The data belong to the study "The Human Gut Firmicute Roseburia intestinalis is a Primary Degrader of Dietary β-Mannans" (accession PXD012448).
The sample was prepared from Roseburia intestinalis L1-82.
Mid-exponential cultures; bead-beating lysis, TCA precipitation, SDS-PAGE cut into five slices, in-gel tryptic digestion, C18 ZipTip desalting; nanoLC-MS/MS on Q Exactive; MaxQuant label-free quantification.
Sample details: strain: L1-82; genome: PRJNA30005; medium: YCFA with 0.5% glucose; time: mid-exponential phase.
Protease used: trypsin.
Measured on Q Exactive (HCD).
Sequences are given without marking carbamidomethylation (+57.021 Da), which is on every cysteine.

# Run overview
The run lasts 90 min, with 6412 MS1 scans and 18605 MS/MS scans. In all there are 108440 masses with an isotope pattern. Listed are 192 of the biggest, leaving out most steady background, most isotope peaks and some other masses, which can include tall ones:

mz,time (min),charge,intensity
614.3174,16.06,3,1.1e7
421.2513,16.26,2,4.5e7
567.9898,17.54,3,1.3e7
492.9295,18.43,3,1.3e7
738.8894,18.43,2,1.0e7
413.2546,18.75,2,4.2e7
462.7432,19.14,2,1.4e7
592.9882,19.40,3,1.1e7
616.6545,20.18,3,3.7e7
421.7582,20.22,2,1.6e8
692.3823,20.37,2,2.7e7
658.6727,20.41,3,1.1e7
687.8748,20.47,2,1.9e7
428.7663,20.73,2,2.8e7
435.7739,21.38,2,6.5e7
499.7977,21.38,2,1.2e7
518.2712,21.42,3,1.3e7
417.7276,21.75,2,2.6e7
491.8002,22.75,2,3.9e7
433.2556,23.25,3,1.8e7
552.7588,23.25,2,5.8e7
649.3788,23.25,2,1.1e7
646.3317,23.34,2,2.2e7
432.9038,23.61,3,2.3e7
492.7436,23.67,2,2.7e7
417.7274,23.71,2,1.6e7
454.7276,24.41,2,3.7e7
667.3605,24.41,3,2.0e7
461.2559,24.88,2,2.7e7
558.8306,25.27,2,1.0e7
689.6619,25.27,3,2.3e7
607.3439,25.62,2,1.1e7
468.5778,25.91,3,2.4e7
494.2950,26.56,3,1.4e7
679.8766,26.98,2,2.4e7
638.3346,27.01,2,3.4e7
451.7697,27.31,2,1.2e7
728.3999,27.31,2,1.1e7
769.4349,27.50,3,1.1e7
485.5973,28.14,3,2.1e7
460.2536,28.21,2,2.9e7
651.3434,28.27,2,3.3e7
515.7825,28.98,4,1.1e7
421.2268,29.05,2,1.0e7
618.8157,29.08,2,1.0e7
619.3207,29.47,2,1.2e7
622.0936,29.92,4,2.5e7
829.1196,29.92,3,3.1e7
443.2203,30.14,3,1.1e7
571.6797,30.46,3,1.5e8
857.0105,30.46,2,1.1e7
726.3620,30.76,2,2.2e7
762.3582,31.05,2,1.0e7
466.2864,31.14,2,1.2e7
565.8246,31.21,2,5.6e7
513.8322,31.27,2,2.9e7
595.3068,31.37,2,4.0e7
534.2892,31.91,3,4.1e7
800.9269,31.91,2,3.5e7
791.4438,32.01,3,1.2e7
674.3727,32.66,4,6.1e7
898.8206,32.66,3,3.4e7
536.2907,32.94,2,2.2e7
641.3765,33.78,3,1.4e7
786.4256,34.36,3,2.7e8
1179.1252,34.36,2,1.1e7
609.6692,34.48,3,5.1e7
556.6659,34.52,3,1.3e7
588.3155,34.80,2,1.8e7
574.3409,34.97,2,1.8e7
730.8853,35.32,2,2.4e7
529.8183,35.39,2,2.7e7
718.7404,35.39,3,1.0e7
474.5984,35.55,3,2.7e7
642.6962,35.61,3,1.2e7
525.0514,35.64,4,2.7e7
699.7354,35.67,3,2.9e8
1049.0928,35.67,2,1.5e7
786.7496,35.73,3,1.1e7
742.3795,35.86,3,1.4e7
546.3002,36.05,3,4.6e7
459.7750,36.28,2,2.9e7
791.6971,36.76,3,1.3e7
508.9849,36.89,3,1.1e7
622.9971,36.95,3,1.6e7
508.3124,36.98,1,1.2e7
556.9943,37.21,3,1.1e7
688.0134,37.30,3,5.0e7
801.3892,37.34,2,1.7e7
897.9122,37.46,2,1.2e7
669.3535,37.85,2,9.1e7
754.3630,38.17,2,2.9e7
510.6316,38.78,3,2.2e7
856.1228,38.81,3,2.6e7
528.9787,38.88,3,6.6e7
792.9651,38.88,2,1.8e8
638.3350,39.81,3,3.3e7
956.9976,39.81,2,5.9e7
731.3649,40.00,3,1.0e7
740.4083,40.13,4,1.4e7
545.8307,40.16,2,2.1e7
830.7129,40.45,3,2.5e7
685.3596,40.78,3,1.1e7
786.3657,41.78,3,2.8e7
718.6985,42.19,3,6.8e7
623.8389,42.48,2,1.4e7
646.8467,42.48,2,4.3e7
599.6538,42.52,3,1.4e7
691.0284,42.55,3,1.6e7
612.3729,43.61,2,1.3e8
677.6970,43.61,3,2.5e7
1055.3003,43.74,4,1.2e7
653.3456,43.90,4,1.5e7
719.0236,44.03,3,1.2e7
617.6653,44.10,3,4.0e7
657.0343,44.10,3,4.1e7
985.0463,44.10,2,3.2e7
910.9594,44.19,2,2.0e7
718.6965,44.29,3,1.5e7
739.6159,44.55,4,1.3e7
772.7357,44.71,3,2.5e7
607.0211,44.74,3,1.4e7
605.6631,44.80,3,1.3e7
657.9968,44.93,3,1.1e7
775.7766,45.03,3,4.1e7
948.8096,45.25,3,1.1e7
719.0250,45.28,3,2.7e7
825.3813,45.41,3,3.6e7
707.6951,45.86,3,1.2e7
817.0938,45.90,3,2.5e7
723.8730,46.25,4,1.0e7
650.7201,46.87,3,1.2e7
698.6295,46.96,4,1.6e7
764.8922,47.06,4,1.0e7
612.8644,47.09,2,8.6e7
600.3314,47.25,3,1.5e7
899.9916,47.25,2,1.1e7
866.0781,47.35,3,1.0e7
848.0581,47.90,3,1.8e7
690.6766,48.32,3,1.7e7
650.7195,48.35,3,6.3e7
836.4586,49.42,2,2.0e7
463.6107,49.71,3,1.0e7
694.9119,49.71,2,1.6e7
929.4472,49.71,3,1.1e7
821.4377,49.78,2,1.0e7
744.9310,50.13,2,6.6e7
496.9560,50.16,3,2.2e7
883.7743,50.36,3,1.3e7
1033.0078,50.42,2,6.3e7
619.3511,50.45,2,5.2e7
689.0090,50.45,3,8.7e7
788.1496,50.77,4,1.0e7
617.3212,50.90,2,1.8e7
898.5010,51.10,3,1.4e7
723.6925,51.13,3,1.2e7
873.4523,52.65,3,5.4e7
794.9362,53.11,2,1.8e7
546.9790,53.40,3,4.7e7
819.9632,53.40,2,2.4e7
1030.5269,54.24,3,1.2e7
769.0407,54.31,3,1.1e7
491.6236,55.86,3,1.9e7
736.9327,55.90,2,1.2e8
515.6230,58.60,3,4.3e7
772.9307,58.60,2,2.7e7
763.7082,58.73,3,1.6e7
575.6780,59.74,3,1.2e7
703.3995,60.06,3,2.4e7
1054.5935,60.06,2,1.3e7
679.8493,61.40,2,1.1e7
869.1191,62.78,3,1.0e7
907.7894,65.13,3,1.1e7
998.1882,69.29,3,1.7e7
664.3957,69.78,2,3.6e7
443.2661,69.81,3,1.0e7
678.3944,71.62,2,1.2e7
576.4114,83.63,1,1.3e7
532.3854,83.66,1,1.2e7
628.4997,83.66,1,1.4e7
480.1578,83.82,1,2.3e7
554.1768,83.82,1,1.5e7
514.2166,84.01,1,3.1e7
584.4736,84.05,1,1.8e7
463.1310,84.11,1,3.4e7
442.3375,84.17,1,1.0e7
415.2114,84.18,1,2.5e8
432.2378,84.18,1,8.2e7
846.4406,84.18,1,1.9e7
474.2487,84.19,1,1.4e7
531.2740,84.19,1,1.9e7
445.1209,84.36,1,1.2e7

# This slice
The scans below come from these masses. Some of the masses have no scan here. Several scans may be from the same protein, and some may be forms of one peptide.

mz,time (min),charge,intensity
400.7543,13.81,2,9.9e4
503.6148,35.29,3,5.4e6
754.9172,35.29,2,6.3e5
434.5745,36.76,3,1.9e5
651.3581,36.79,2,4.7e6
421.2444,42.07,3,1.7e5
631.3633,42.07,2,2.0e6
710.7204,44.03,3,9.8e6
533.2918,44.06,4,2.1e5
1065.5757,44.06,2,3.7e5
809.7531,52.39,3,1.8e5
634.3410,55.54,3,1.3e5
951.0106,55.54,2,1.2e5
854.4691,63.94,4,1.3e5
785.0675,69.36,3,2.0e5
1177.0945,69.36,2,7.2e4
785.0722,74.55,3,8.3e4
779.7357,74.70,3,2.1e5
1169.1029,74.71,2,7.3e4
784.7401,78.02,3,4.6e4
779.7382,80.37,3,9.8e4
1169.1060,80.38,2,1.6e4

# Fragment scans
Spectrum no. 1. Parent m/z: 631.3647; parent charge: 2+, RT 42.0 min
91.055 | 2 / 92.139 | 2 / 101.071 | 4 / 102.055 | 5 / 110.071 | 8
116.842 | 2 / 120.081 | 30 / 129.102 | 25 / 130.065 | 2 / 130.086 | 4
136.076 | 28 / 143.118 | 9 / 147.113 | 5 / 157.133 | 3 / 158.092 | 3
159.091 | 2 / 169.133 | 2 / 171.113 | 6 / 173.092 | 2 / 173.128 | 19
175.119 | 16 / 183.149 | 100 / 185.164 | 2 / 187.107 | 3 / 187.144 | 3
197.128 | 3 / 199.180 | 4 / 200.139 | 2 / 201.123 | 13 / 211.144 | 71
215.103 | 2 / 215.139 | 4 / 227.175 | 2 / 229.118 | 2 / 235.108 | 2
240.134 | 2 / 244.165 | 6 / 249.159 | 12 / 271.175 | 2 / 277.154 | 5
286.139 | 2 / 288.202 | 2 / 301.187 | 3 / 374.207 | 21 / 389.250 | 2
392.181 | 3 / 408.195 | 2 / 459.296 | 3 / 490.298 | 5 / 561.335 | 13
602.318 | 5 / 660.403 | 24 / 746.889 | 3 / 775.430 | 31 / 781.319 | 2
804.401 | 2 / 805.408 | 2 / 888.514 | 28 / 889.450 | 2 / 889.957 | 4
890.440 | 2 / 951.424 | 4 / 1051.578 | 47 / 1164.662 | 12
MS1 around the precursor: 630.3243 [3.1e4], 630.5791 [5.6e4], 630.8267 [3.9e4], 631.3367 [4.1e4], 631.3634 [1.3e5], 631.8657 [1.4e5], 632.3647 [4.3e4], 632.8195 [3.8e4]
Top hit: PLYLDVATTLR (99%)
Source protein: Pyruvate:ferredoxin oxidoreductase (nifJ, C7GD83)
Annotation: 175.119 is y1 +R; 288.202 is y2 +L; 389.250 is y3 +T; 490.298 is y4 +T; 561.335 is y5 +A; 660.403 is y6 +V; 775.430 is y7 +D; 888.514 is y8 +L; 1051.578 is y9 +Y; 1164.662 is y10 +L; 211.144 is b2 +PL; 374.207 is b3 +Y; 602.318 is b5 +LD; 158.092 is y1-NH3; 271.175 is y2-NH3; 183.149 is a2; 143.118 is int VA-CO; 171.113 is int VA; 173.092 is int AT; 187.107 is int DV-CO; 187.144 is int TL-CO; 197.128 is int TL-H2O; 201.123 is int LD-CO; 215.103 is int DV; 215.139 is int TL; 229.118 is int LD; 249.159 is int LY-CO; 277.154 is int LY; 286.139 is int DVA; 392.181 is int YLD; 136.076 is immonium Y

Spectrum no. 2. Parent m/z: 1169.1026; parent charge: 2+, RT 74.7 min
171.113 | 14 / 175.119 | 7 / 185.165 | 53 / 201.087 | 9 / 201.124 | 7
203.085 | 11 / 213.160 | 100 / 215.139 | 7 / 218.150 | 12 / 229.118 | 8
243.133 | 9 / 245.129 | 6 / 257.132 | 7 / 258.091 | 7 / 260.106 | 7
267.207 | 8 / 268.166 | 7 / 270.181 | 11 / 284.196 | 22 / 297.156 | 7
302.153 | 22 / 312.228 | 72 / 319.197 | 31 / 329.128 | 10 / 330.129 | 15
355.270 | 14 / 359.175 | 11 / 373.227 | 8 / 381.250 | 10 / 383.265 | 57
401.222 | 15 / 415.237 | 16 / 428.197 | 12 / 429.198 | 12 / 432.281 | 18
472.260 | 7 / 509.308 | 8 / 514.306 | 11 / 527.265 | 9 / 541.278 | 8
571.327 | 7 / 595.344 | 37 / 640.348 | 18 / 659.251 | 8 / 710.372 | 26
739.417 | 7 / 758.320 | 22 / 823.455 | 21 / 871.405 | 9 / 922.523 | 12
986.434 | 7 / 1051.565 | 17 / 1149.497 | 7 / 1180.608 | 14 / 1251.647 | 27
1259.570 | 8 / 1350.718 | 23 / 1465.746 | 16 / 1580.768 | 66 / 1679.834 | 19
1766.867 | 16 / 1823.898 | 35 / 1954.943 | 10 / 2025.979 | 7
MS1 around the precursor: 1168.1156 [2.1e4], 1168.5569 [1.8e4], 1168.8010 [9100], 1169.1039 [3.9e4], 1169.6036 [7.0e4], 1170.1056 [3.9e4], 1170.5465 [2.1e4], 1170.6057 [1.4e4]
Top hit: VIVAMGSVN(+0.98)DVAEEVIDYLTAK (99%)
Source protein: Pyruvate:ferredoxin oxidoreductase (nifJ, C7GD83)
Annotation: 218.150 is y2 +AK; 319.197 is y3 +T; 432.281 is y4 +L; 595.344 is y5 +Y; 710.372 is y6 +D; 823.455 is y7 +I; 922.523 is y8 +V; 1051.565 is y9 +E; 1180.608 is y10 +E; 1251.647 is y11 +A; 1350.718 is y12 +V; 1465.746 is y13 +D; 1580.768 is y14 +N(+0.98); 1679.834 is y15 +V; 1766.867 is y16 +S; 1823.898 is y17 +G; 1954.943 is y18 +M; 2025.979 is y19 +A; 213.160 is b2 +VI; 312.228 is b3 +V; 383.265 is b4 +A; 514.306 is b5 +M; 571.327 is b6 +G; 201.124 is y2-NH3; 640.348 is b7-H2O; 739.417 is b8-H2O; 185.165 is a2; 355.270 is a4; 171.113 is int VA; 201.087 is int AE; 203.085 is int AM; 215.139 is int LT; 229.118 is int EV; 260.106 is int AMG; 284.196 is int IVA; 302.153 is int VAM; 330.129 is int VN(+0.98)D; 359.175 is int VAMG; 415.237 is int IVAM; 429.198 is int VN(+0.98)DV

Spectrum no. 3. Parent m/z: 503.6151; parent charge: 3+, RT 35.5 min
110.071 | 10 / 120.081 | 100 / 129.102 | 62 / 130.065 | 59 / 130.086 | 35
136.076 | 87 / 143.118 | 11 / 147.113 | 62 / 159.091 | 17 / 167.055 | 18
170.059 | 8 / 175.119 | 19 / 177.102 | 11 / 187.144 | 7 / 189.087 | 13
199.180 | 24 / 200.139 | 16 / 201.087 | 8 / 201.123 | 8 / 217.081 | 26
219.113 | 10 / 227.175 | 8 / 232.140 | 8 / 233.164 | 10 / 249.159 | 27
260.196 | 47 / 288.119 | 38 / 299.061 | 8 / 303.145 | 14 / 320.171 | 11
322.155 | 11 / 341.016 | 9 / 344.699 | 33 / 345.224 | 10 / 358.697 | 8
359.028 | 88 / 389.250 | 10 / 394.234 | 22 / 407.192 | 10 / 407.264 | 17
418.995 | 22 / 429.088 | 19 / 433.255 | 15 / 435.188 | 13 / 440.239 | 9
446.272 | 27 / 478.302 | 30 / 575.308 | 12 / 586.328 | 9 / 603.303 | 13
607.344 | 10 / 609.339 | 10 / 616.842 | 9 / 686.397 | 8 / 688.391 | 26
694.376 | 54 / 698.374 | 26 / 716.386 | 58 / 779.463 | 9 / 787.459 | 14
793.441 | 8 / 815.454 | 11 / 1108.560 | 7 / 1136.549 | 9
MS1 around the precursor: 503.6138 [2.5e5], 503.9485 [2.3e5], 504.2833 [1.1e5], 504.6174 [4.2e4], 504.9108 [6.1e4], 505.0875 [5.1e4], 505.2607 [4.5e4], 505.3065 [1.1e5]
Top hit: LYRPWVSEAFLK (99%)
Source protein: Pyruvate:ferredoxin oxidoreductase (nifJ, C7GD83)
Annotation: 147.113 is y1 +K; 260.196 is y2 +L; 407.264 is y3 +F; 478.302 is y4 +A; 607.344 is y5 +E; 694.376 is y6 +S; 793.441 is y7 +V; 616.842 is y10++ +RPW; 698.374 is y11++ +Y; 433.255 is b3 +LYR; 716.386 is b5 +PW; 358.697 is b5++; 815.454 is b6 +V; 129.102 is y1-H2O; 130.086 is y1-NH3; 249.159 is a2; 688.391 is a5; 787.459 is a6; 189.087 is int SE-CO; 201.087 is int EA; 217.081 is int SE; 219.113 is int AF; 288.119 is int SEA; 320.171 is int YR; 435.188 is int SEAF; 440.239 is int RPW; 603.303 is int YRPW; 120.081 is immonium F; 136.076 is immonium Y; 159.091 is immonium W

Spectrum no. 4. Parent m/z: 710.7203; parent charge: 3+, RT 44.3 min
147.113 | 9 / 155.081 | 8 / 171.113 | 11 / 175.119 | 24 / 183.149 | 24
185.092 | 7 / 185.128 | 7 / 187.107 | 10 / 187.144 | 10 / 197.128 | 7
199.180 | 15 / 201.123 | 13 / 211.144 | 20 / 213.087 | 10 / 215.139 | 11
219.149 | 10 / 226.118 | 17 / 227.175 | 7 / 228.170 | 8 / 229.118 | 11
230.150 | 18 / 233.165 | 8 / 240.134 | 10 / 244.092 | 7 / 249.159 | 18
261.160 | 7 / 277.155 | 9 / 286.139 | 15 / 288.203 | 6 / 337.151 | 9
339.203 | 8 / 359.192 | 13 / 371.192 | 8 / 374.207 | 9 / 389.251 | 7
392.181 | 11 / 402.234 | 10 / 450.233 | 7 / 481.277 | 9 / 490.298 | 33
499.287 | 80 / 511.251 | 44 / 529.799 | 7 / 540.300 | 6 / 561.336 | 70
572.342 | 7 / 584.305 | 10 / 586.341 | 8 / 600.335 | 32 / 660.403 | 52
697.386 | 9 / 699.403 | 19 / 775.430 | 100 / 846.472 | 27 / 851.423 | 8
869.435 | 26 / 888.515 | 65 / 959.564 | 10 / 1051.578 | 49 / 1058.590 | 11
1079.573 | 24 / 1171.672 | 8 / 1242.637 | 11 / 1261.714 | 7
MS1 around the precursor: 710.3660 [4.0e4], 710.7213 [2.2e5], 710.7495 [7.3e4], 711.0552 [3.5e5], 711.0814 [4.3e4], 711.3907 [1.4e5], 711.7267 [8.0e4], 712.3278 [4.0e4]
Compared with scan 1, this peptide measures about 868.42 Da heavier. The peaks in common include scan 1's y2, y3, y4, y5, y6, y7, y8 and y9. Shifted by that mass: that scan's b2 to 1079.573 (b11 here), b3 to 1242.637 (b12 here).
Top hit: TKEPGALGDPLYLDVATTLR (99%)
Source protein: Pyruvate:ferredoxin oxidoreductase (nifJ, C7GD83)
Annotation: 175.119 is y1 +R; 288.203 is y2 +L; 389.251 is y3 +T; 490.298 is y4 +T; 561.336 is y5 +A; 660.403 is y6 +V; 775.430 is y7 +D; 888.515 is y8 +L; 1051.578 is y9 +Y; 1261.714 is y11 +PL; 230.150 is b2 +TK; 359.192 is b3 +E; 584.305 is b6 +PGA; 697.386 is b7 +L; 869.435 is b9 +GD; 1079.573 is b11 +PL; 1242.637 is b12 +Y; 851.423 is b9-H2O; 155.081 is int PG; 171.113 is int LG; 183.149 is int PL-CO; 185.092 is int DP-CO; 185.128 is int AL; 187.144 is int TL-CO; 197.128 is int TL-H2O; 201.123 is int LD-CO; 211.144 is int PL; 213.087 is int DP; 215.139 is int TL; 226.118 is int PGA; 229.118 is int LD; 249.159 is int LY-CO; 277.155 is int LY; 286.139 is int LGD; 339.203 is int PGAL; 374.207 is int PLY; 392.181 is int YLD; 511.251 is int PGALGD
Probable co-eluting peptide: VKEKFPDTLLLFVTPPSAK (3+), giving 147.113 is y1; 228.170 is b2; 402.234 is y4; 499.287 is y5; 600.335 is y6; 699.403 is y7; 846.472 is y8; 1058.590 is b9; 1171.672 is b10

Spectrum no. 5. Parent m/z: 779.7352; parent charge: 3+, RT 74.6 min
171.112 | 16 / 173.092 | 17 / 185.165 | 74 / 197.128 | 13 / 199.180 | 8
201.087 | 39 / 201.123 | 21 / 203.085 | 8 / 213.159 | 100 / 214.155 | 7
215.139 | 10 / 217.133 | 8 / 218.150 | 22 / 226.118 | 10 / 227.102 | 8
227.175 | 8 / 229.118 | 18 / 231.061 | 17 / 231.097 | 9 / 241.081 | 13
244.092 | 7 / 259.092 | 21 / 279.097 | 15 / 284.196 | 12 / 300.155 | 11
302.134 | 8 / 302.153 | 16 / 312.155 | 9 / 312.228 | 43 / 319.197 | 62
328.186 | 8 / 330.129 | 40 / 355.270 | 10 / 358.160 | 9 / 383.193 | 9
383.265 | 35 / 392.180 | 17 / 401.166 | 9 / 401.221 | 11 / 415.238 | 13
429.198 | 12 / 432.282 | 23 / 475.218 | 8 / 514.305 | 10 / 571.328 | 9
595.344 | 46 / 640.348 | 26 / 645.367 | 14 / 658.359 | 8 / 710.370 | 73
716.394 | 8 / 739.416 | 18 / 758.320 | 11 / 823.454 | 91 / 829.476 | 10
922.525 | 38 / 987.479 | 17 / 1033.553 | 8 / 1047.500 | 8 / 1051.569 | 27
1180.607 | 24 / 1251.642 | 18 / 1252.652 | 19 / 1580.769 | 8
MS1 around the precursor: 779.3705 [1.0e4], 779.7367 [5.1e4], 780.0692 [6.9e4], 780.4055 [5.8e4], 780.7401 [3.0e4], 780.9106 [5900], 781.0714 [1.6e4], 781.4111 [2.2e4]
The same neutral mass as scan 2, in a different charge state and at about the same time. The peaks in common include scan 2's y5, y6, y7, y8, y9, y10, y11 and y14.
Top hit: VIVAMGSVN(+0.98)DVAEEVIDYLTAK (95%)
Source protein: Pyruvate:ferredoxin oxidoreductase (nifJ, C7GD83)
Annotation: 218.150 is y2 +AK; 319.197 is y3 +T; 432.282 is y4 +L; 595.344 is y5 +Y; 710.370 is y6 +D; 823.454 is y7 +I; 922.525 is y8 +V; 1051.569 is y9 +E; 1180.607 is y10 +E; 1251.642 is y11 +A; 1580.769 is y14 +N(+0.98)DV; 213.159 is b2 +VI; 312.228 is b3 +V; 383.265 is b4 +A; 514.305 is b5 +M; 571.328 is b6 +G; 658.359 is b7 +S; 987.479 is b10 +VN(+0.98)D; 201.123 is y2-NH3; 1033.553 is y9-H2O; 640.348 is b7-H2O; 739.416 is b8-H2O; 185.165 is a2; 355.270 is a4; 171.112 is int VA; 173.092 is int TA; 197.128 is int LT-H2O; 201.087 is int AE; 203.085 is int AM; 215.139 is int LT; 229.118 is int EV; 231.061 is int N(+0.98)D; 231.097 is int EE-CO; 241.081 is int EE-H2O; 259.092 is int EE; 279.097 is int DY; 284.196 is int IVA; 300.155 is int VAE; 302.134 is int SVN(+0.98); 302.153 is int VAM; 328.186 is int VID; 330.129 is int VN(+0.98)D; 358.160 is int EEV; 392.180 is int IDY; 401.166 is int N(+0.98)DVA; 415.238 is int IVAM; 429.198 is int VN(+0.98)DV; 1252.652 is y11 iso1

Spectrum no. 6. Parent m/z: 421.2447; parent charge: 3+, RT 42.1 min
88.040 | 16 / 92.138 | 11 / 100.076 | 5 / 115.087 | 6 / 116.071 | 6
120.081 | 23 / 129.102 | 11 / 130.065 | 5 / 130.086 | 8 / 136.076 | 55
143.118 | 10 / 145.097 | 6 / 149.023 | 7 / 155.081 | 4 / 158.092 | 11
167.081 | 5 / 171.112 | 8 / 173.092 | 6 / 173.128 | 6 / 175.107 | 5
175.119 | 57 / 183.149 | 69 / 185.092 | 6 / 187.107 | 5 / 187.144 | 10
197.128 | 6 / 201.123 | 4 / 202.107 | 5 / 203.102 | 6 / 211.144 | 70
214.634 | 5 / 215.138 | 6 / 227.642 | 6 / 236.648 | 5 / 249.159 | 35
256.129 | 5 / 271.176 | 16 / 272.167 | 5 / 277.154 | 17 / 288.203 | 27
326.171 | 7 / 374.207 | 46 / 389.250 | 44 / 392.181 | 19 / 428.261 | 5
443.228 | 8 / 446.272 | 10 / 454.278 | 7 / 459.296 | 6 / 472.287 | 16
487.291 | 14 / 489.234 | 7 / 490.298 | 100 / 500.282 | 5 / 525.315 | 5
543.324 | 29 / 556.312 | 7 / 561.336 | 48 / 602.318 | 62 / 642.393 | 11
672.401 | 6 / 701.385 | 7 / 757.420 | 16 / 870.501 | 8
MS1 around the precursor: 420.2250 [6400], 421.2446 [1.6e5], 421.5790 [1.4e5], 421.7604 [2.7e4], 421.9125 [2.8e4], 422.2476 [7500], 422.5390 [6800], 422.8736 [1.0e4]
The same neutral mass as scan 1, in a different charge state and at about the same time. Shared peaks include scan 1's b2, b3, b5, y1, y2, y3, y4 and y5.
Top hit: PLYLDVATTLR (99%)
Source protein: Pyruvate:ferredoxin oxidoreductase (nifJ, C7GD83)
Annotation: 175.119 is y1 +R; 288.203 is y2 +L; 389.250 is y3 +T; 490.298 is y4 +T; 561.336 is y5 +A; 211.144 is b2 +PL; 374.207 is b3 +Y; 487.291 is b4 +L; 602.318 is b5 +D; 701.385 is b6 +V; 158.092 is y1-NH3; 271.176 is y2-NH3; 472.287 is y4-H2O; 236.648 is y4-H2O++; 543.324 is y5-H2O; 272.167 is y5-H2O++; 642.393 is y6-H2O; 757.420 is y7-H2O; 870.501 is y8-H2O; 183.149 is a2; 459.296 is a4; 143.118 is int VA-CO; 145.097 is int AT-CO; 155.081 is int AT-H2O; 171.112 is int VA; 173.092 is int AT; 175.107 is int TT-CO; 185.092 is int TT-H2O; 187.144 is int TL-CO; 197.128 is int TL-H2O; 203.102 is int TT; 215.138 is int TL; 249.159 is int LY-CO; 277.154 is int LY; 392.181 is int YLD; 88.040 is immonium D; 136.076 is immonium Y

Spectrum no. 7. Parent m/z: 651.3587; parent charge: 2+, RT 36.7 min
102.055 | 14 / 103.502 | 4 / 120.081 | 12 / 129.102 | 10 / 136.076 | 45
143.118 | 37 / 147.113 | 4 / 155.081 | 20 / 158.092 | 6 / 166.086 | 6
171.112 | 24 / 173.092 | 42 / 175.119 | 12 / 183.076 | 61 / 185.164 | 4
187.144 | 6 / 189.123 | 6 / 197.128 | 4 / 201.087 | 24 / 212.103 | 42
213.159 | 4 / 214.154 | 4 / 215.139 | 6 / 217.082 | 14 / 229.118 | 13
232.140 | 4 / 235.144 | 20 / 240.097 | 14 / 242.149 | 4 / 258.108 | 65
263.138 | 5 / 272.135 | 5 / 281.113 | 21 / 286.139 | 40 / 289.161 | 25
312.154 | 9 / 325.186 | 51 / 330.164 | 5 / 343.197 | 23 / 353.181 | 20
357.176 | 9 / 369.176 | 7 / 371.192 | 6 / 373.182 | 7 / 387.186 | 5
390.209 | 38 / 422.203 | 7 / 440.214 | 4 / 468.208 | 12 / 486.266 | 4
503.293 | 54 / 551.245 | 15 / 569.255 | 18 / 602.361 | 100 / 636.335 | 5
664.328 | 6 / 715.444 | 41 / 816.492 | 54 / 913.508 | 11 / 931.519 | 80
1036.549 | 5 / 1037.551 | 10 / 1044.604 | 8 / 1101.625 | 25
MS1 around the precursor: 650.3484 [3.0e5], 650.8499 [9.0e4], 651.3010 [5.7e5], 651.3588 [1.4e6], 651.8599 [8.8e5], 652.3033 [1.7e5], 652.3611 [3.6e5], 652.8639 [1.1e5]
Top hit: EAGLDTIVLTGGR (99%)
Source protein: Pyruvate:ferredoxin oxidoreductase (nifJ, C7GD83)
Annotation: 175.119 is y1 +R; 232.140 is y2 +G; 289.161 is y3 +G; 390.209 is y4 +T; 503.293 is y5 +L; 602.361 is y6 +V; 715.444 is y7 +I; 816.492 is y8 +T; 931.519 is y9 +D; 1044.604 is y10 +L; 1101.625 is y11 +G; 201.087 is b2 +EA; 258.108 is b3 +G; 371.192 is b4 +L; 158.092 is y1-NH3; 272.135 is y3-NH3; 373.182 is y4-NH3; 486.266 is y5-NH3; 913.508 is y9-H2O; 183.076 is b2-H2O; 240.097 is b3-H2O; 353.181 is b4-H2O; 468.208 is b5-H2O; 569.255 is b6-H2O; 102.055 is a1; 173.092 is a2; 343.197 is a4; 143.118 is int GL-CO; 171.112 is int GL; 185.164 is int IV-CO; 187.144 is int TI-CO; 197.128 is int TI-H2O; 213.159 is int IV; 215.139 is int TI; 217.082 is int DT; 229.118 is int LD; 242.149 is int AGL; 286.139 is int GLD; 312.154 is int LDT-H2O; 330.164 is int LDT; 357.176 is int AGLD; 387.186 is int GLDT

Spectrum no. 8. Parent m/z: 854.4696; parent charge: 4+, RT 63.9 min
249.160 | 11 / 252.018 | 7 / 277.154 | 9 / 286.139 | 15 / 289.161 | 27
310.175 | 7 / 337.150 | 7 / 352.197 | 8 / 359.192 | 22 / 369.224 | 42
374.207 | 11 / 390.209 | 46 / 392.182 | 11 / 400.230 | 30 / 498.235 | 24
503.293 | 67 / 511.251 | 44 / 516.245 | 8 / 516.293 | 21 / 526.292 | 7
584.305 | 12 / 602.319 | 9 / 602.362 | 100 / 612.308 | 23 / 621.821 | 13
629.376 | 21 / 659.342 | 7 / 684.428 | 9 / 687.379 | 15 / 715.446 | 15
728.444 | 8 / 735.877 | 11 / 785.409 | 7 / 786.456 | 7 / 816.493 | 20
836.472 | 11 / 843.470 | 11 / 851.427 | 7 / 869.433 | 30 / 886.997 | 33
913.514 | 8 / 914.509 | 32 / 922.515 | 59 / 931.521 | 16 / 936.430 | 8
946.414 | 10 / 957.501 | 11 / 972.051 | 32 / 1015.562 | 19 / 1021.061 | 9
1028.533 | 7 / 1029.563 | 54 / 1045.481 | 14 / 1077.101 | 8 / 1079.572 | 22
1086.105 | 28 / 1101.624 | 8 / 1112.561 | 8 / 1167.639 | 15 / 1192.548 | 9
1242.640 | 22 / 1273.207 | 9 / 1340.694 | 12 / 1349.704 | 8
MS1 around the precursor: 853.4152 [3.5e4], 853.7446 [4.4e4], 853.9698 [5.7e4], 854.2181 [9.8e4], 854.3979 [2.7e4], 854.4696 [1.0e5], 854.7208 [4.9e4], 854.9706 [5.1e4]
Top hit: TKEPGALGDPLYLDVATTLREAGLDTIVLTGGR via the M+2 peak (99%)
Source protein: Pyruvate:ferredoxin oxidoreductase (nifJ, C7GD83)
Annotation: 289.161 is y3 +GGR; 390.209 is y4 +T; 503.293 is y5 +L; 602.362 is y6 +V; 715.446 is y7 +I; 816.493 is y8 +T; 931.521 is y9 +D; 1101.624 is y11 +GL; 836.472 is y16++; 886.997 is y17++ +T; 922.515 is y18++ +A; 972.051 is y19++ +V; 1029.563 is y20++ +D; 1086.105 is y21++ +L; 1167.639 is y22++ +Y; 359.192 is b3 +TKE; 584.305 is b6 +PGA; 869.433 is b9 +LGD; 1079.572 is b11 +PL; 1242.640 is b12 +Y; 621.821 is b12++; 735.877 is b14++ +LD; 785.409 is b15++ +V; 1349.704 is b26++; 913.514 is y9-H2O; 1077.101 is y21-H2O++; 851.427 is b9-H2O; 1340.694 is b26-H2O++; 249.160 is int LY-CO; 277.154 is int LY; 286.139 is int LGD; 374.207 is int PLY; 392.182 is int YLD; 511.251 is int PGALGD; 602.319 is int PLYLD; 914.509 is y9-H2O iso1

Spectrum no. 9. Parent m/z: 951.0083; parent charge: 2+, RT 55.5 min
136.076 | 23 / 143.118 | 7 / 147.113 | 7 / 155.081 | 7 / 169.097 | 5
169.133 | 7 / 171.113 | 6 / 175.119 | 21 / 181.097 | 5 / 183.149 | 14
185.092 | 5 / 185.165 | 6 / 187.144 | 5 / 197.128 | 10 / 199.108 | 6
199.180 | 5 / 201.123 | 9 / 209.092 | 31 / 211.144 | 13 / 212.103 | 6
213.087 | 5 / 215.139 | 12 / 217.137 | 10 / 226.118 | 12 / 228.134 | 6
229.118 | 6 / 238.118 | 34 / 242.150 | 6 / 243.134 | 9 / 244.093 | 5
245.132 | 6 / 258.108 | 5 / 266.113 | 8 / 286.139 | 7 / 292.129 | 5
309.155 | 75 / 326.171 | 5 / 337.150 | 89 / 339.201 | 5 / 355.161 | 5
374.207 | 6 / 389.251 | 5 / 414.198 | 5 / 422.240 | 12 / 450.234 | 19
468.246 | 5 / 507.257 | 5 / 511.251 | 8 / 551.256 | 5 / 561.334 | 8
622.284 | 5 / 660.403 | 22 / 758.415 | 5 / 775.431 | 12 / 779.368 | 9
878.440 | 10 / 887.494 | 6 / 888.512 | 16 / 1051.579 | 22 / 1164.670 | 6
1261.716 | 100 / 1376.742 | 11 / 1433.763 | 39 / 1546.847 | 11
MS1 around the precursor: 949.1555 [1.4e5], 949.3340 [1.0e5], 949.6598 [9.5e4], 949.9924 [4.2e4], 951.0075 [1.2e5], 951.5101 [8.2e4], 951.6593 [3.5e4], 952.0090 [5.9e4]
Against scan 4, this peptide measures about 229.14 Da lighter. Shared peaks include that scan's y1, y3, y5, y6, y7, y8, y9 and y11. Moved by the same mass: scan 4's b6 to 355.161 (b4 here), b7 to 468.246 (b5 here).
Top hit: EPGALGDPLYLDVATTLR (99%)
Source protein: Pyruvate:ferredoxin oxidoreductase (nifJ, C7GD83)
Annotation: 175.119 is y1 +R; 389.251 is y3 +TL; 561.334 is y5 +AT; 660.403 is y6 +V; 775.431 is y7 +D; 888.512 is y8 +L; 1051.579 is y9 +Y; 1164.670 is y10 +L; 1261.716 is y11 +P; 1376.742 is y12 +D; 1433.763 is y13 +G; 1546.847 is y14 +L; 355.161 is b4; 468.246 is b5 +L; 209.092 is b2-H2O; 266.113 is b3-H2O; 337.150 is b4-H2O; 450.234 is b5-H2O; 507.257 is b6-H2O; 622.284 is b7-H2O; 199.108 is a2; 143.118 is int LG-CO; 155.081 is int PG; 171.113 is int LG; 183.149 is int PL-CO; 185.092 is int DP-CO; 187.144 is int TL-CO; 197.128 is int TL-H2O; 201.123 is int LD-CO; 211.144 is int PL; 213.087 is int DP; 215.139 is int TL; 226.118 is int PGA; 229.118 is int LD; 242.150 is int GAL; 286.139 is int LGD; 326.171 is int DPL; 339.201 is int PGAL; 374.207 is int PLY; 511.251 is int PGALGD; 136.076 is immonium Y

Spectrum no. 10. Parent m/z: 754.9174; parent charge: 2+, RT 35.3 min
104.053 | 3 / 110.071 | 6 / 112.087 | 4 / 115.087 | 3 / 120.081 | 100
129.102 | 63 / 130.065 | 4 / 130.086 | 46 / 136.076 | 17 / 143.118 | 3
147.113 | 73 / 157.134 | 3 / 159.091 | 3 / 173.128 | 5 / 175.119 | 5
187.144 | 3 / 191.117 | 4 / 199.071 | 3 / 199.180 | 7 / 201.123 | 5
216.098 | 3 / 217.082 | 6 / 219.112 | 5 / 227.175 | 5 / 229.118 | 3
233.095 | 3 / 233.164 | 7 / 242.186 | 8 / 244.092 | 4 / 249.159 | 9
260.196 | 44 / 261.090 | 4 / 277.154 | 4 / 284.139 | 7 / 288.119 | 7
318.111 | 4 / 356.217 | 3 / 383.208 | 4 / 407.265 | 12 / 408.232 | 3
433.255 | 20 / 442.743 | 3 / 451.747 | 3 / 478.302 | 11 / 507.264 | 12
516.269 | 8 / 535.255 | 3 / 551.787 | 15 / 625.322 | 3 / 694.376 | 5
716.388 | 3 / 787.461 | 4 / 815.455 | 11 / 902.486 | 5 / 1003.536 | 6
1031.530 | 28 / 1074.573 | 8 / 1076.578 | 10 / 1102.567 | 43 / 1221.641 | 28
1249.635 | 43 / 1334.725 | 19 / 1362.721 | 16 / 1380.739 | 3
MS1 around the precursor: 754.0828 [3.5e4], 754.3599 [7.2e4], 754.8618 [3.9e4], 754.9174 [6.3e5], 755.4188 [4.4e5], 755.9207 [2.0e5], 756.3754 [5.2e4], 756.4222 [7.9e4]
Same neutral mass as scan 3, at another charge and at about the same time. The peaks in common include scan 3's b3, b5, b6, y1, y2, y3, y4 and y6.
Top hit: LYRPWVSEAFLK (99%)
Source protein: Pyruvate:ferredoxin oxidoreductase (nifJ, C7GD83)
Annotation: 147.113 is y1 +K; 260.196 is y2 +L; 407.265 is y3 +F; 478.302 is y4 +A; 694.376 is y6 +SE; 1076.578 is y9 +PWV; 277.154 is b2 +LY; 433.255 is b3 +R; 716.388 is b5 +PW; 815.455 is b6 +V; 408.232 is b6++; 902.486 is b7 +S; 451.747 is b7++; 1031.530 is b8 +E; 516.269 is b8++; 1102.567 is b9 +A; 551.787 is b9++; 1249.635 is b10 +F; 625.322 is b10++; 1362.721 is b11 +L; 129.102 is y1-H2O; 130.086 is y1-NH3; 242.186 is y2-H2O; 442.743 is b7-H2O++; 507.264 is b8-H2O++; 249.159 is a2; 787.461 is a6; 1003.536 is a8; 1074.573 is a9; 1221.641 is a10; 1334.725 is a11; 191.117 is int AF-CO; 199.071 is int SE-H2O; 217.082 is int SE; 219.112 is int AF; 284.139 is int PW; 288.119 is int SEA; 383.208 is int PWV; 112.087 is immonium R-NH3; 120.081 is immonium F; 136.076 is immonium Y; 159.091 is immonium W

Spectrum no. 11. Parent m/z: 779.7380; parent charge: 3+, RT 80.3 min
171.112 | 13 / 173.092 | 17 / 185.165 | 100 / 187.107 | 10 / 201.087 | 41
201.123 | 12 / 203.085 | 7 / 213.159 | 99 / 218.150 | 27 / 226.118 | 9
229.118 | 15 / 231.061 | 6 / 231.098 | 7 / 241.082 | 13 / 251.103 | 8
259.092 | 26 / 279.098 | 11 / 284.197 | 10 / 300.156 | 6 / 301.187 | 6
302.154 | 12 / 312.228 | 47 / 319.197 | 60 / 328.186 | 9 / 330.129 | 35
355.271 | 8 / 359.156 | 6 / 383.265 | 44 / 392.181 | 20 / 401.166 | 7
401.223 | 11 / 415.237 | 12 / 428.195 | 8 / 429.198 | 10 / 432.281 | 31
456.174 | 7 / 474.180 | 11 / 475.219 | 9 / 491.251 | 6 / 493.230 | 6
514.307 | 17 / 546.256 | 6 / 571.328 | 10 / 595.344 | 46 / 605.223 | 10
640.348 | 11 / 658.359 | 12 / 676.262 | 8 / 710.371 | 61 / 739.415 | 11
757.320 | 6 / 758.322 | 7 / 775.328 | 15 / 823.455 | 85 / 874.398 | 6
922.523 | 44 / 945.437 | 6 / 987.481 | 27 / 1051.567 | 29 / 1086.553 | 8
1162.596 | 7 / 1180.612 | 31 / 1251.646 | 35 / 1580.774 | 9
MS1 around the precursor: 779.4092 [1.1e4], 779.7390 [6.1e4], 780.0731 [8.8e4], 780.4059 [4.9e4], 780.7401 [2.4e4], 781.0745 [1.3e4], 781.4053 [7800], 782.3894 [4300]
Same neutral mass as scan 2, at another charge, but 6 min later. Shared peaks include scan 2's y5, y6, y7, y8, y9, y10, y11 and y14.
Top hit: VIVAMGSVN(+0.98)DVAEEVIDYLTAK (95%)
Source protein: Pyruvate:ferredoxin oxidoreductase (nifJ, C7GD83)
Annotation: 218.150 is y2 +AK; 319.197 is y3 +T; 432.281 is y4 +L; 595.344 is y5 +Y; 710.371 is y6 +D; 823.455 is y7 +I; 922.523 is y8 +V; 1051.567 is y9 +E; 1180.612 is y10 +E; 1251.646 is y11 +A; 1580.774 is y14 +N(+0.98)DV; 213.159 is b2 +VI; 312.228 is b3 +V; 383.265 is b4 +A; 514.307 is b5 +M; 571.328 is b6 +G; 658.359 is b7 +S; 987.481 is b10 +VN(+0.98)D; 1086.553 is b11 +V; 201.123 is y2-NH3; 301.187 is y3-H2O; 1162.596 is y10-H2O; 640.348 is b7-H2O; 739.415 is b8-H2O; 185.165 is a2; 355.271 is a4; 171.112 is int VA; 173.092 is int TA; 187.107 is int SV; 201.087 is int AE; 203.085 is int AM; 229.118 is int EV; 231.061 is int N(+0.98)D; 231.098 is int EE-CO; 241.082 is int EE-H2O; 251.103 is int DY-CO; 259.092 is int EE; 279.098 is int DY; 284.197 is int IVA; 300.156 is int VAE; 302.154 is int VAM; 328.186 is int VID; 330.129 is int VN(+0.98)D; 359.156 is int GSVN(+0.98); 392.181 is int IDY; 401.166 is int N(+0.98)DVA; 415.237 is int IVAM; 429.198 is int VN(+0.98)DV; 491.251 is int VIDY; 493.230 is int DYLT

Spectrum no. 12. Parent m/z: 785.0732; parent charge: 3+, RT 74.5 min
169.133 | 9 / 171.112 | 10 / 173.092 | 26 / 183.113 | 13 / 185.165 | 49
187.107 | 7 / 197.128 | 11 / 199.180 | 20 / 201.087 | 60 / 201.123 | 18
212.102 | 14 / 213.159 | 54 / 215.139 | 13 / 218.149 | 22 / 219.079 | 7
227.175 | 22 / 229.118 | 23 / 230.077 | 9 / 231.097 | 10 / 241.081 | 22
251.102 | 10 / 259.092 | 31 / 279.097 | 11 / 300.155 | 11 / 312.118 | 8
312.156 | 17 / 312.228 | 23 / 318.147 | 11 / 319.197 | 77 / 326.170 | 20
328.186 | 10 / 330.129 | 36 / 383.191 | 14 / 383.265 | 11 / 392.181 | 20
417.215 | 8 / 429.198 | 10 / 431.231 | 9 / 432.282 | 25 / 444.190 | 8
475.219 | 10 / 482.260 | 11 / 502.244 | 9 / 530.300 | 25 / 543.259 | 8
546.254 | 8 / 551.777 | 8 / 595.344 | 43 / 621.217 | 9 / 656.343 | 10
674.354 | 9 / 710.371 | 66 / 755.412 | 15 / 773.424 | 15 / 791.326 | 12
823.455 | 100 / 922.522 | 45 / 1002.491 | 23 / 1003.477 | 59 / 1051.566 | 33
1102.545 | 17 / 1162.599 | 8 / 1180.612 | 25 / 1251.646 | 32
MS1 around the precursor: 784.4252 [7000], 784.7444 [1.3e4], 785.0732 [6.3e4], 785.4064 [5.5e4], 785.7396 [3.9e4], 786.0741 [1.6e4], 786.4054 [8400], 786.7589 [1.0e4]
Relative to scan 11, the neutral mass is about 16.01 Da heavier. Shared peaks include scan 11's y4, y5, y6, y7, y8, y9, y10 and y11. Moved by the same mass: that scan's b5 to 530.300, b7 to 674.354, b10 to 1003.477, b11 to 1102.545.
Top hit: VIVAM(+15.99)GSVN(+0.98)DVAEEVIDYLTAK (70%); else VIVAM(+15.99)GSVNDVAEEVIDYLTAK via the M+1 peak (25%)
Source protein: Pyruvate:ferredoxin oxidoreductase (nifJ, C7GD83)
Annotation (first sequence): 218.149 is y2 +AK; 319.197 is y3 +T; 432.282 is y4 +L; 595.344 is y5 +Y; 710.371 is y6 +D; 823.455 is y7 +I; 922.522 is y8 +V; 1051.566 is y9 +E; 1180.612 is y10 +E; 1251.646 is y11 +A; 213.159 is b2 +VI; 312.228 is b3 +V; 383.265 is b4 +A; 530.300 is b5 +M(+15.99); 674.354 is b7 +GS; 773.424 is b8 +V; 1003.477 is b10 +N(+0.98)D; 1102.545 is b11 +V; 201.123 is y2-NH3; 1162.599 is y10-H2O; 656.343 is b7-H2O; 755.412 is b8-H2O; 185.165 is a2; 171.112 is int VA; 173.092 is int TA; 187.107 is int SV; 197.128 is int LT-H2O; 201.087 is int AE; 215.139 is int LT; 219.079 is int AM(+15.99); 229.118 is int EV; 231.097 is int EE-CO; 241.081 is int EE-H2O; 251.102 is int DY-CO; 259.092 is int EE; 279.097 is int DY; 300.155 is int VAE; 318.147 is int VAM(+15.99); 328.186 is int VID; 330.129 is int VN(+0.98)D; 392.181 is int IDY; 429.198 is int VN(+0.98)DV; 431.231 is int IVAM(+15.99)

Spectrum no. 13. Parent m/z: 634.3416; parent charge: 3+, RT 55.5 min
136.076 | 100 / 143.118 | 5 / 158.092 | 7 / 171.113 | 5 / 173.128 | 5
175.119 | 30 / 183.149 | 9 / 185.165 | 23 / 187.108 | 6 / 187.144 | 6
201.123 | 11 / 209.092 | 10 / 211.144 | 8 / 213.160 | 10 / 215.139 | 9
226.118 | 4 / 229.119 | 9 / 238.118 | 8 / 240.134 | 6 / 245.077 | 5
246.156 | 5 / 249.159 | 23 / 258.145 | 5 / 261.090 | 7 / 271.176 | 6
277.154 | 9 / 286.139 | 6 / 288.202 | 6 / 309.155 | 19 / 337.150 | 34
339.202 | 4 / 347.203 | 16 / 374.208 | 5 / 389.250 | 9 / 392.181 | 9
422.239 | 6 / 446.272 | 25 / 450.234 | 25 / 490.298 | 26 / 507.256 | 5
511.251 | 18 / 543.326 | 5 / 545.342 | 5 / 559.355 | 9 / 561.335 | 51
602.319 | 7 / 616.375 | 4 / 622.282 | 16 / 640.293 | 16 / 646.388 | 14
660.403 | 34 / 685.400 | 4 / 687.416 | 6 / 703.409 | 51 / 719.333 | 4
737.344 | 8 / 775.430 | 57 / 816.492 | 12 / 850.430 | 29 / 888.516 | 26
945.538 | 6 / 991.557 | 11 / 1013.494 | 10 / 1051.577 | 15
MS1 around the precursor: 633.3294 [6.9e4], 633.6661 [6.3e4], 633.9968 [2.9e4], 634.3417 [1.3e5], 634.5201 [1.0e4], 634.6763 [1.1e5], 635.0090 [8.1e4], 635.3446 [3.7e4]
Same neutral mass as scan 9, in a different charge state and at about the same time. Shared peaks include that scan's y1, y3, y5, y6, y7, y8 and y9.
Top hit: EPGALGDPLYLDVATTLR (99%)
Source protein: Pyruvate:ferredoxin oxidoreductase (nifJ, C7GD83)
Annotation: 175.119 is y1 +R; 288.202 is y2 +L; 389.250 is y3 +T; 490.298 is y4 +T; 561.335 is y5 +A; 660.403 is y6 +V; 775.430 is y7 +D; 888.516 is y8 +L; 1051.577 is y9 +Y; 640.293 is b7; 737.344 is b8 +P; 850.430 is b9 +L; 1013.494 is b10 +Y; 158.092 is y1-NH3; 271.176 is y2-NH3; 543.326 is y5-H2O; 209.092 is b2-H2O; 337.150 is b4-H2O; 450.234 is b5-H2O; 507.256 is b6-H2O; 622.282 is b7-H2O; 719.333 is b8-H2O; 143.118 is int LG-CO; 171.113 is int LG; 183.149 is int PL-CO; 187.144 is int TL-CO; 201.123 is int LD-CO; 211.144 is int PL; 215.139 is int TL; 226.118 is int PGA; 229.119 is int LD; 249.159 is int LY-CO; 277.154 is int LY; 286.139 is int LGD; 339.202 is int PGAL; 374.208 is int PLY; 392.181 is int YLD; 511.251 is int PGALGD; 602.319 is int PLYLD; 136.076 is immonium Y

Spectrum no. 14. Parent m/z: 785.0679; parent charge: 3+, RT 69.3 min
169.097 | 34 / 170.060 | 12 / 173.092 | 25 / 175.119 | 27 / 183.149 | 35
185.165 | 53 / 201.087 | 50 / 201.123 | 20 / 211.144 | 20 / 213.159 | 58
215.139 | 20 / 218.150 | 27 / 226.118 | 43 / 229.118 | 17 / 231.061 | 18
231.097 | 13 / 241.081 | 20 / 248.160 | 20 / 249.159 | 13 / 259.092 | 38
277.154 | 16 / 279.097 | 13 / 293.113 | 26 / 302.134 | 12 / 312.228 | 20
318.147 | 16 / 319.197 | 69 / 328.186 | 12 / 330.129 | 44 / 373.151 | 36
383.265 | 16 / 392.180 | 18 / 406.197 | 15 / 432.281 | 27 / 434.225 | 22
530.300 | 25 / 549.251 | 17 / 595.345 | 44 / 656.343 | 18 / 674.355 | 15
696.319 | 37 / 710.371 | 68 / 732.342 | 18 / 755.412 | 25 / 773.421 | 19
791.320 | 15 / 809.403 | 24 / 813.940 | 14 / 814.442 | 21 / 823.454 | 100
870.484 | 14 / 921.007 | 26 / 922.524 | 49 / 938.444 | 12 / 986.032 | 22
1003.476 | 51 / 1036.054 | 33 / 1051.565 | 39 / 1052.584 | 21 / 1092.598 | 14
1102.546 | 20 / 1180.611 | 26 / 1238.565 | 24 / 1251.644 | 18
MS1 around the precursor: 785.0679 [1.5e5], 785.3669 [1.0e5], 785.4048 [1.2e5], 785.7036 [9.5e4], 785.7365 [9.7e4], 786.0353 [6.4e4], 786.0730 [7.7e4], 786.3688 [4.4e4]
Compared with scan 11, the neutral mass is about 15.99 Da heavier. Shared peaks include that scan's y4, y5, y6, y7, y8, y9, y10 and y11. Moved by the same mass: scan 11's b5 to 530.300, b7 to 674.355, b10 to 1003.476, b11 to 1102.546.
Top hit: VIVAM(+15.99)GSVN(+0.98)DVAEEVIDYLTAK (95%)
Source protein: Pyruvate:ferredoxin oxidoreductase (nifJ, C7GD83)
Annotation: 218.150 is y2 +AK; 319.197 is y3 +T; 432.281 is y4 +L; 595.345 is y5 +Y; 710.371 is y6 +D; 823.454 is y7 +I; 922.524 is y8 +V; 1051.565 is y9 +E; 1180.611 is y10 +E; 1251.644 is y11 +A; 213.159 is b2 +VI; 312.228 is b3 +V; 383.265 is b4 +A; 530.300 is b5 +M(+15.99); 674.355 is b7 +GS; 773.421 is b8 +V; 1003.476 is b10 +N(+0.98)D; 1102.546 is b11 +V; 201.123 is y2-NH3; 656.343 is b7-H2O; 755.412 is b8-H2O; 185.165 is a2; 173.092 is int TA; 201.087 is int AE; 215.139 is int LT; 229.118 is int EV; 231.061 is int N(+0.98)D; 231.097 is int EE-CO; 241.081 is int EE-H2O; 249.159 is int YL-CO; 259.092 is int EE; 277.154 is int YL; 279.097 is int DY; 302.134 is int SVN(+0.98); 318.147 is int VAM(+15.99); 328.186 is int VID; 330.129 is int VN(+0.98)D; 392.180 is int IDY

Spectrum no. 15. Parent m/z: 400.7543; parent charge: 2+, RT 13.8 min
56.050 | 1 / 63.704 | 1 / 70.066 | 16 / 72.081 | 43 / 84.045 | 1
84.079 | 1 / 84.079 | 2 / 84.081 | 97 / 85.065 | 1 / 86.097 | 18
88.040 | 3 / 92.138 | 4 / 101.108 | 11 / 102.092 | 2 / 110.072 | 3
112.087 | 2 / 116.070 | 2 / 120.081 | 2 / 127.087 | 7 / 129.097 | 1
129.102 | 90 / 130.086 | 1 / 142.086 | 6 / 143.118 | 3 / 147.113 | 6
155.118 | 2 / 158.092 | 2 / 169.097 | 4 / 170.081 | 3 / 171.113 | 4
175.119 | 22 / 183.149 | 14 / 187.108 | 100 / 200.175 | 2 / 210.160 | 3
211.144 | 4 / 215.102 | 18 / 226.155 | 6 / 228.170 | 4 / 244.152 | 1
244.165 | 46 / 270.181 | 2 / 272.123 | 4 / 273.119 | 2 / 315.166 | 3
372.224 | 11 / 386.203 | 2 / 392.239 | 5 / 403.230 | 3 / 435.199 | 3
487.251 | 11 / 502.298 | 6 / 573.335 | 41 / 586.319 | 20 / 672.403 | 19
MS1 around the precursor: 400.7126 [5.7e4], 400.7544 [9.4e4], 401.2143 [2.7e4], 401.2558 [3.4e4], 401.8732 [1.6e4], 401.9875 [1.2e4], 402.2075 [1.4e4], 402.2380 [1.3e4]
Top hit: KVAVLDR (99%)
Source protein: Pyruvate:ferredoxin oxidoreductase (nifJ, C7GD83)
Annotation: 175.119 is y1 +R; 403.230 is y3 +LD; 502.298 is y4 +V; 573.335 is y5 +A; 672.403 is y6 +V; 228.170 is b2 +KV; 158.092 is y1-NH3; 273.119 is y2-NH3; 386.203 is y3-NH3; 210.160 is b2-H2O; 211.144 is b2-NH3; 101.108 is a1; 200.175 is a2; 392.239 is parent-NH3++; 270.181 is int VAV; 72.081 is immonium V; 84.081 is immonium K-NH3; 86.097 is immonium L/I; 88.040 is immonium D; 112.087 is immonium R-NH3

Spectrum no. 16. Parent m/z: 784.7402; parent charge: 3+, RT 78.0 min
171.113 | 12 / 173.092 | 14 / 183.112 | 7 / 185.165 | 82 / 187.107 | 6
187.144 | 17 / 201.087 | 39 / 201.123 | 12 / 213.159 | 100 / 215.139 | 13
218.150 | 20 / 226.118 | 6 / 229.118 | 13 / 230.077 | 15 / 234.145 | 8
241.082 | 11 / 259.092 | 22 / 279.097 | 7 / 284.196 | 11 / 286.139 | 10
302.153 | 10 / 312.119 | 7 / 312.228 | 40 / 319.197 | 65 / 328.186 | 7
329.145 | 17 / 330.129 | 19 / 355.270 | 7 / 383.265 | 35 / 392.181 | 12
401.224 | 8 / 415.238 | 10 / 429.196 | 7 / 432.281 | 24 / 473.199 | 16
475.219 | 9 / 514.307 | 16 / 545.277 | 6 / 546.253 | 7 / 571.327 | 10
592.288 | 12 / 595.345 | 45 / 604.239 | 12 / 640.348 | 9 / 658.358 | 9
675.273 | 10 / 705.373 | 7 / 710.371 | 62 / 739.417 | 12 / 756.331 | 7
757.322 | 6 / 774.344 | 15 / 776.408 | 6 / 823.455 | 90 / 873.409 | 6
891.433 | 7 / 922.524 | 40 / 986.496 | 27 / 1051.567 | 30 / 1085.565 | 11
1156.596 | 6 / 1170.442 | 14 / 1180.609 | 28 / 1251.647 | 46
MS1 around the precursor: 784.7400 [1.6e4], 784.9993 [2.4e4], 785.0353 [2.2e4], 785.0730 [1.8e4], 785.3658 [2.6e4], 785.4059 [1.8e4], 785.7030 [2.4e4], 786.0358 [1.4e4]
Against scan 14, the neutral mass is about 0.98 Da lighter. Shared peaks include that scan's y4, y5, y6, y7, y8, y9, y10 and y11.
Top hit: VIVAM(+15.99)GSVNDVAEEVIDYLTAK (99%)
Source protein: Pyruvate:ferredoxin oxidoreductase (nifJ, C7GD83)
Annotation: 218.150 is y2 +AK; 319.197 is y3 +T; 432.281 is y4 +L; 595.345 is y5 +Y; 710.371 is y6 +D; 823.455 is y7 +I; 922.524 is y8 +V; 1051.567 is y9 +E; 1180.609 is y10 +E; 1251.647 is y11 +A; 213.159 is b2 +VI; 312.228 is b3 +V; 383.265 is b4 +A; 201.123 is y2-NH3; 185.165 is a2; 355.270 is a4; 171.113 is int VA; 173.092 is int TA; 187.107 is int SV; 187.144 is int LT-CO; 201.087 is int AE; 215.139 is int LT; 229.118 is int EV; 230.077 is int ND; 241.082 is int EE-H2O; 259.092 is int EE; 279.097 is int DY; 284.196 is int IVA; 286.139 is int DVA; 312.119 is int AEE-H2O; 328.186 is int VID; 329.145 is int VND; 330.129 is int AEE; 392.181 is int IDY; 429.196 is int VAEE

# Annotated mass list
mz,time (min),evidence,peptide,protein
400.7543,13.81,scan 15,KVAVLDR,nifJ
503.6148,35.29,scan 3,LYRPWVSEAFLK,nifJ
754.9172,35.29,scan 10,LYRPWVSEAFLK,nifJ
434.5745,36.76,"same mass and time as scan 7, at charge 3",EAGLDTIVLTGGR,nifJ
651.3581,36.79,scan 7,EAGLDTIVLTGGR,nifJ
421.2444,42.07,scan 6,PLYLDVATTLR,nifJ
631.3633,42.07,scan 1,PLYLDVATTLR,nifJ
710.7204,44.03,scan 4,TKEPGALGDPLYLDVATTLR,nifJ
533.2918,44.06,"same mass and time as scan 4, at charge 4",TKEPGALGDPLYLDVATTLR,nifJ
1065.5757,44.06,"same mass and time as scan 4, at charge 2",TKEPGALGDPLYLDVATTLR,nifJ
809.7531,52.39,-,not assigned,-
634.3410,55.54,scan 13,EPGALGDPLYLDVATTLR,nifJ
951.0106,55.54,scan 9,EPGALGDPLYLDVATTLR,nifJ
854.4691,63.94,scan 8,TKEPGALGDPLYLDVATTLREAGLDTIVLTGGR via the M+2 peak,nifJ
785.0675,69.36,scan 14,VIVAM(+15.99)GSVN(+0.98)DVAEEVIDYLTAK,nifJ
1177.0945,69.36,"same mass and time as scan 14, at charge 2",VIVAM(+15.99)GSVN(+0.98)DVAEEVIDYLTAK,nifJ
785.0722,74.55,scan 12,VIVAM(+15.99)GSVN(+0.98)DVAEEVIDYLTAK (uncertain),nifJ
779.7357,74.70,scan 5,VIVAMGSVN(+0.98)DVAEEVIDYLTAK,nifJ
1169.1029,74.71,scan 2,VIVAMGSVN(+0.98)DVAEEVIDYLTAK,nifJ
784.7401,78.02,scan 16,VIVAM(+15.99)GSVNDVAEEVIDYLTAK,nifJ
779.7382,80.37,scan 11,VIVAMGSVN(+0.98)DVAEEVIDYLTAK,nifJ
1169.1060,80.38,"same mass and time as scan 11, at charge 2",VIVAMGSVN(+0.98)DVAEEVIDYLTAK,nifJ

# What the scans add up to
- Scans 1, 2, 3, 4, 5, 6, 7, 8, 9, 10, 11, 12, 13, 14, 15 and 16: 8 peptides of Pyruvate:ferredoxin oxidoreductase (nifJ, C7GD83). These scans cover residues 272-293, 304-315 and 323-362 of its 1181 residues.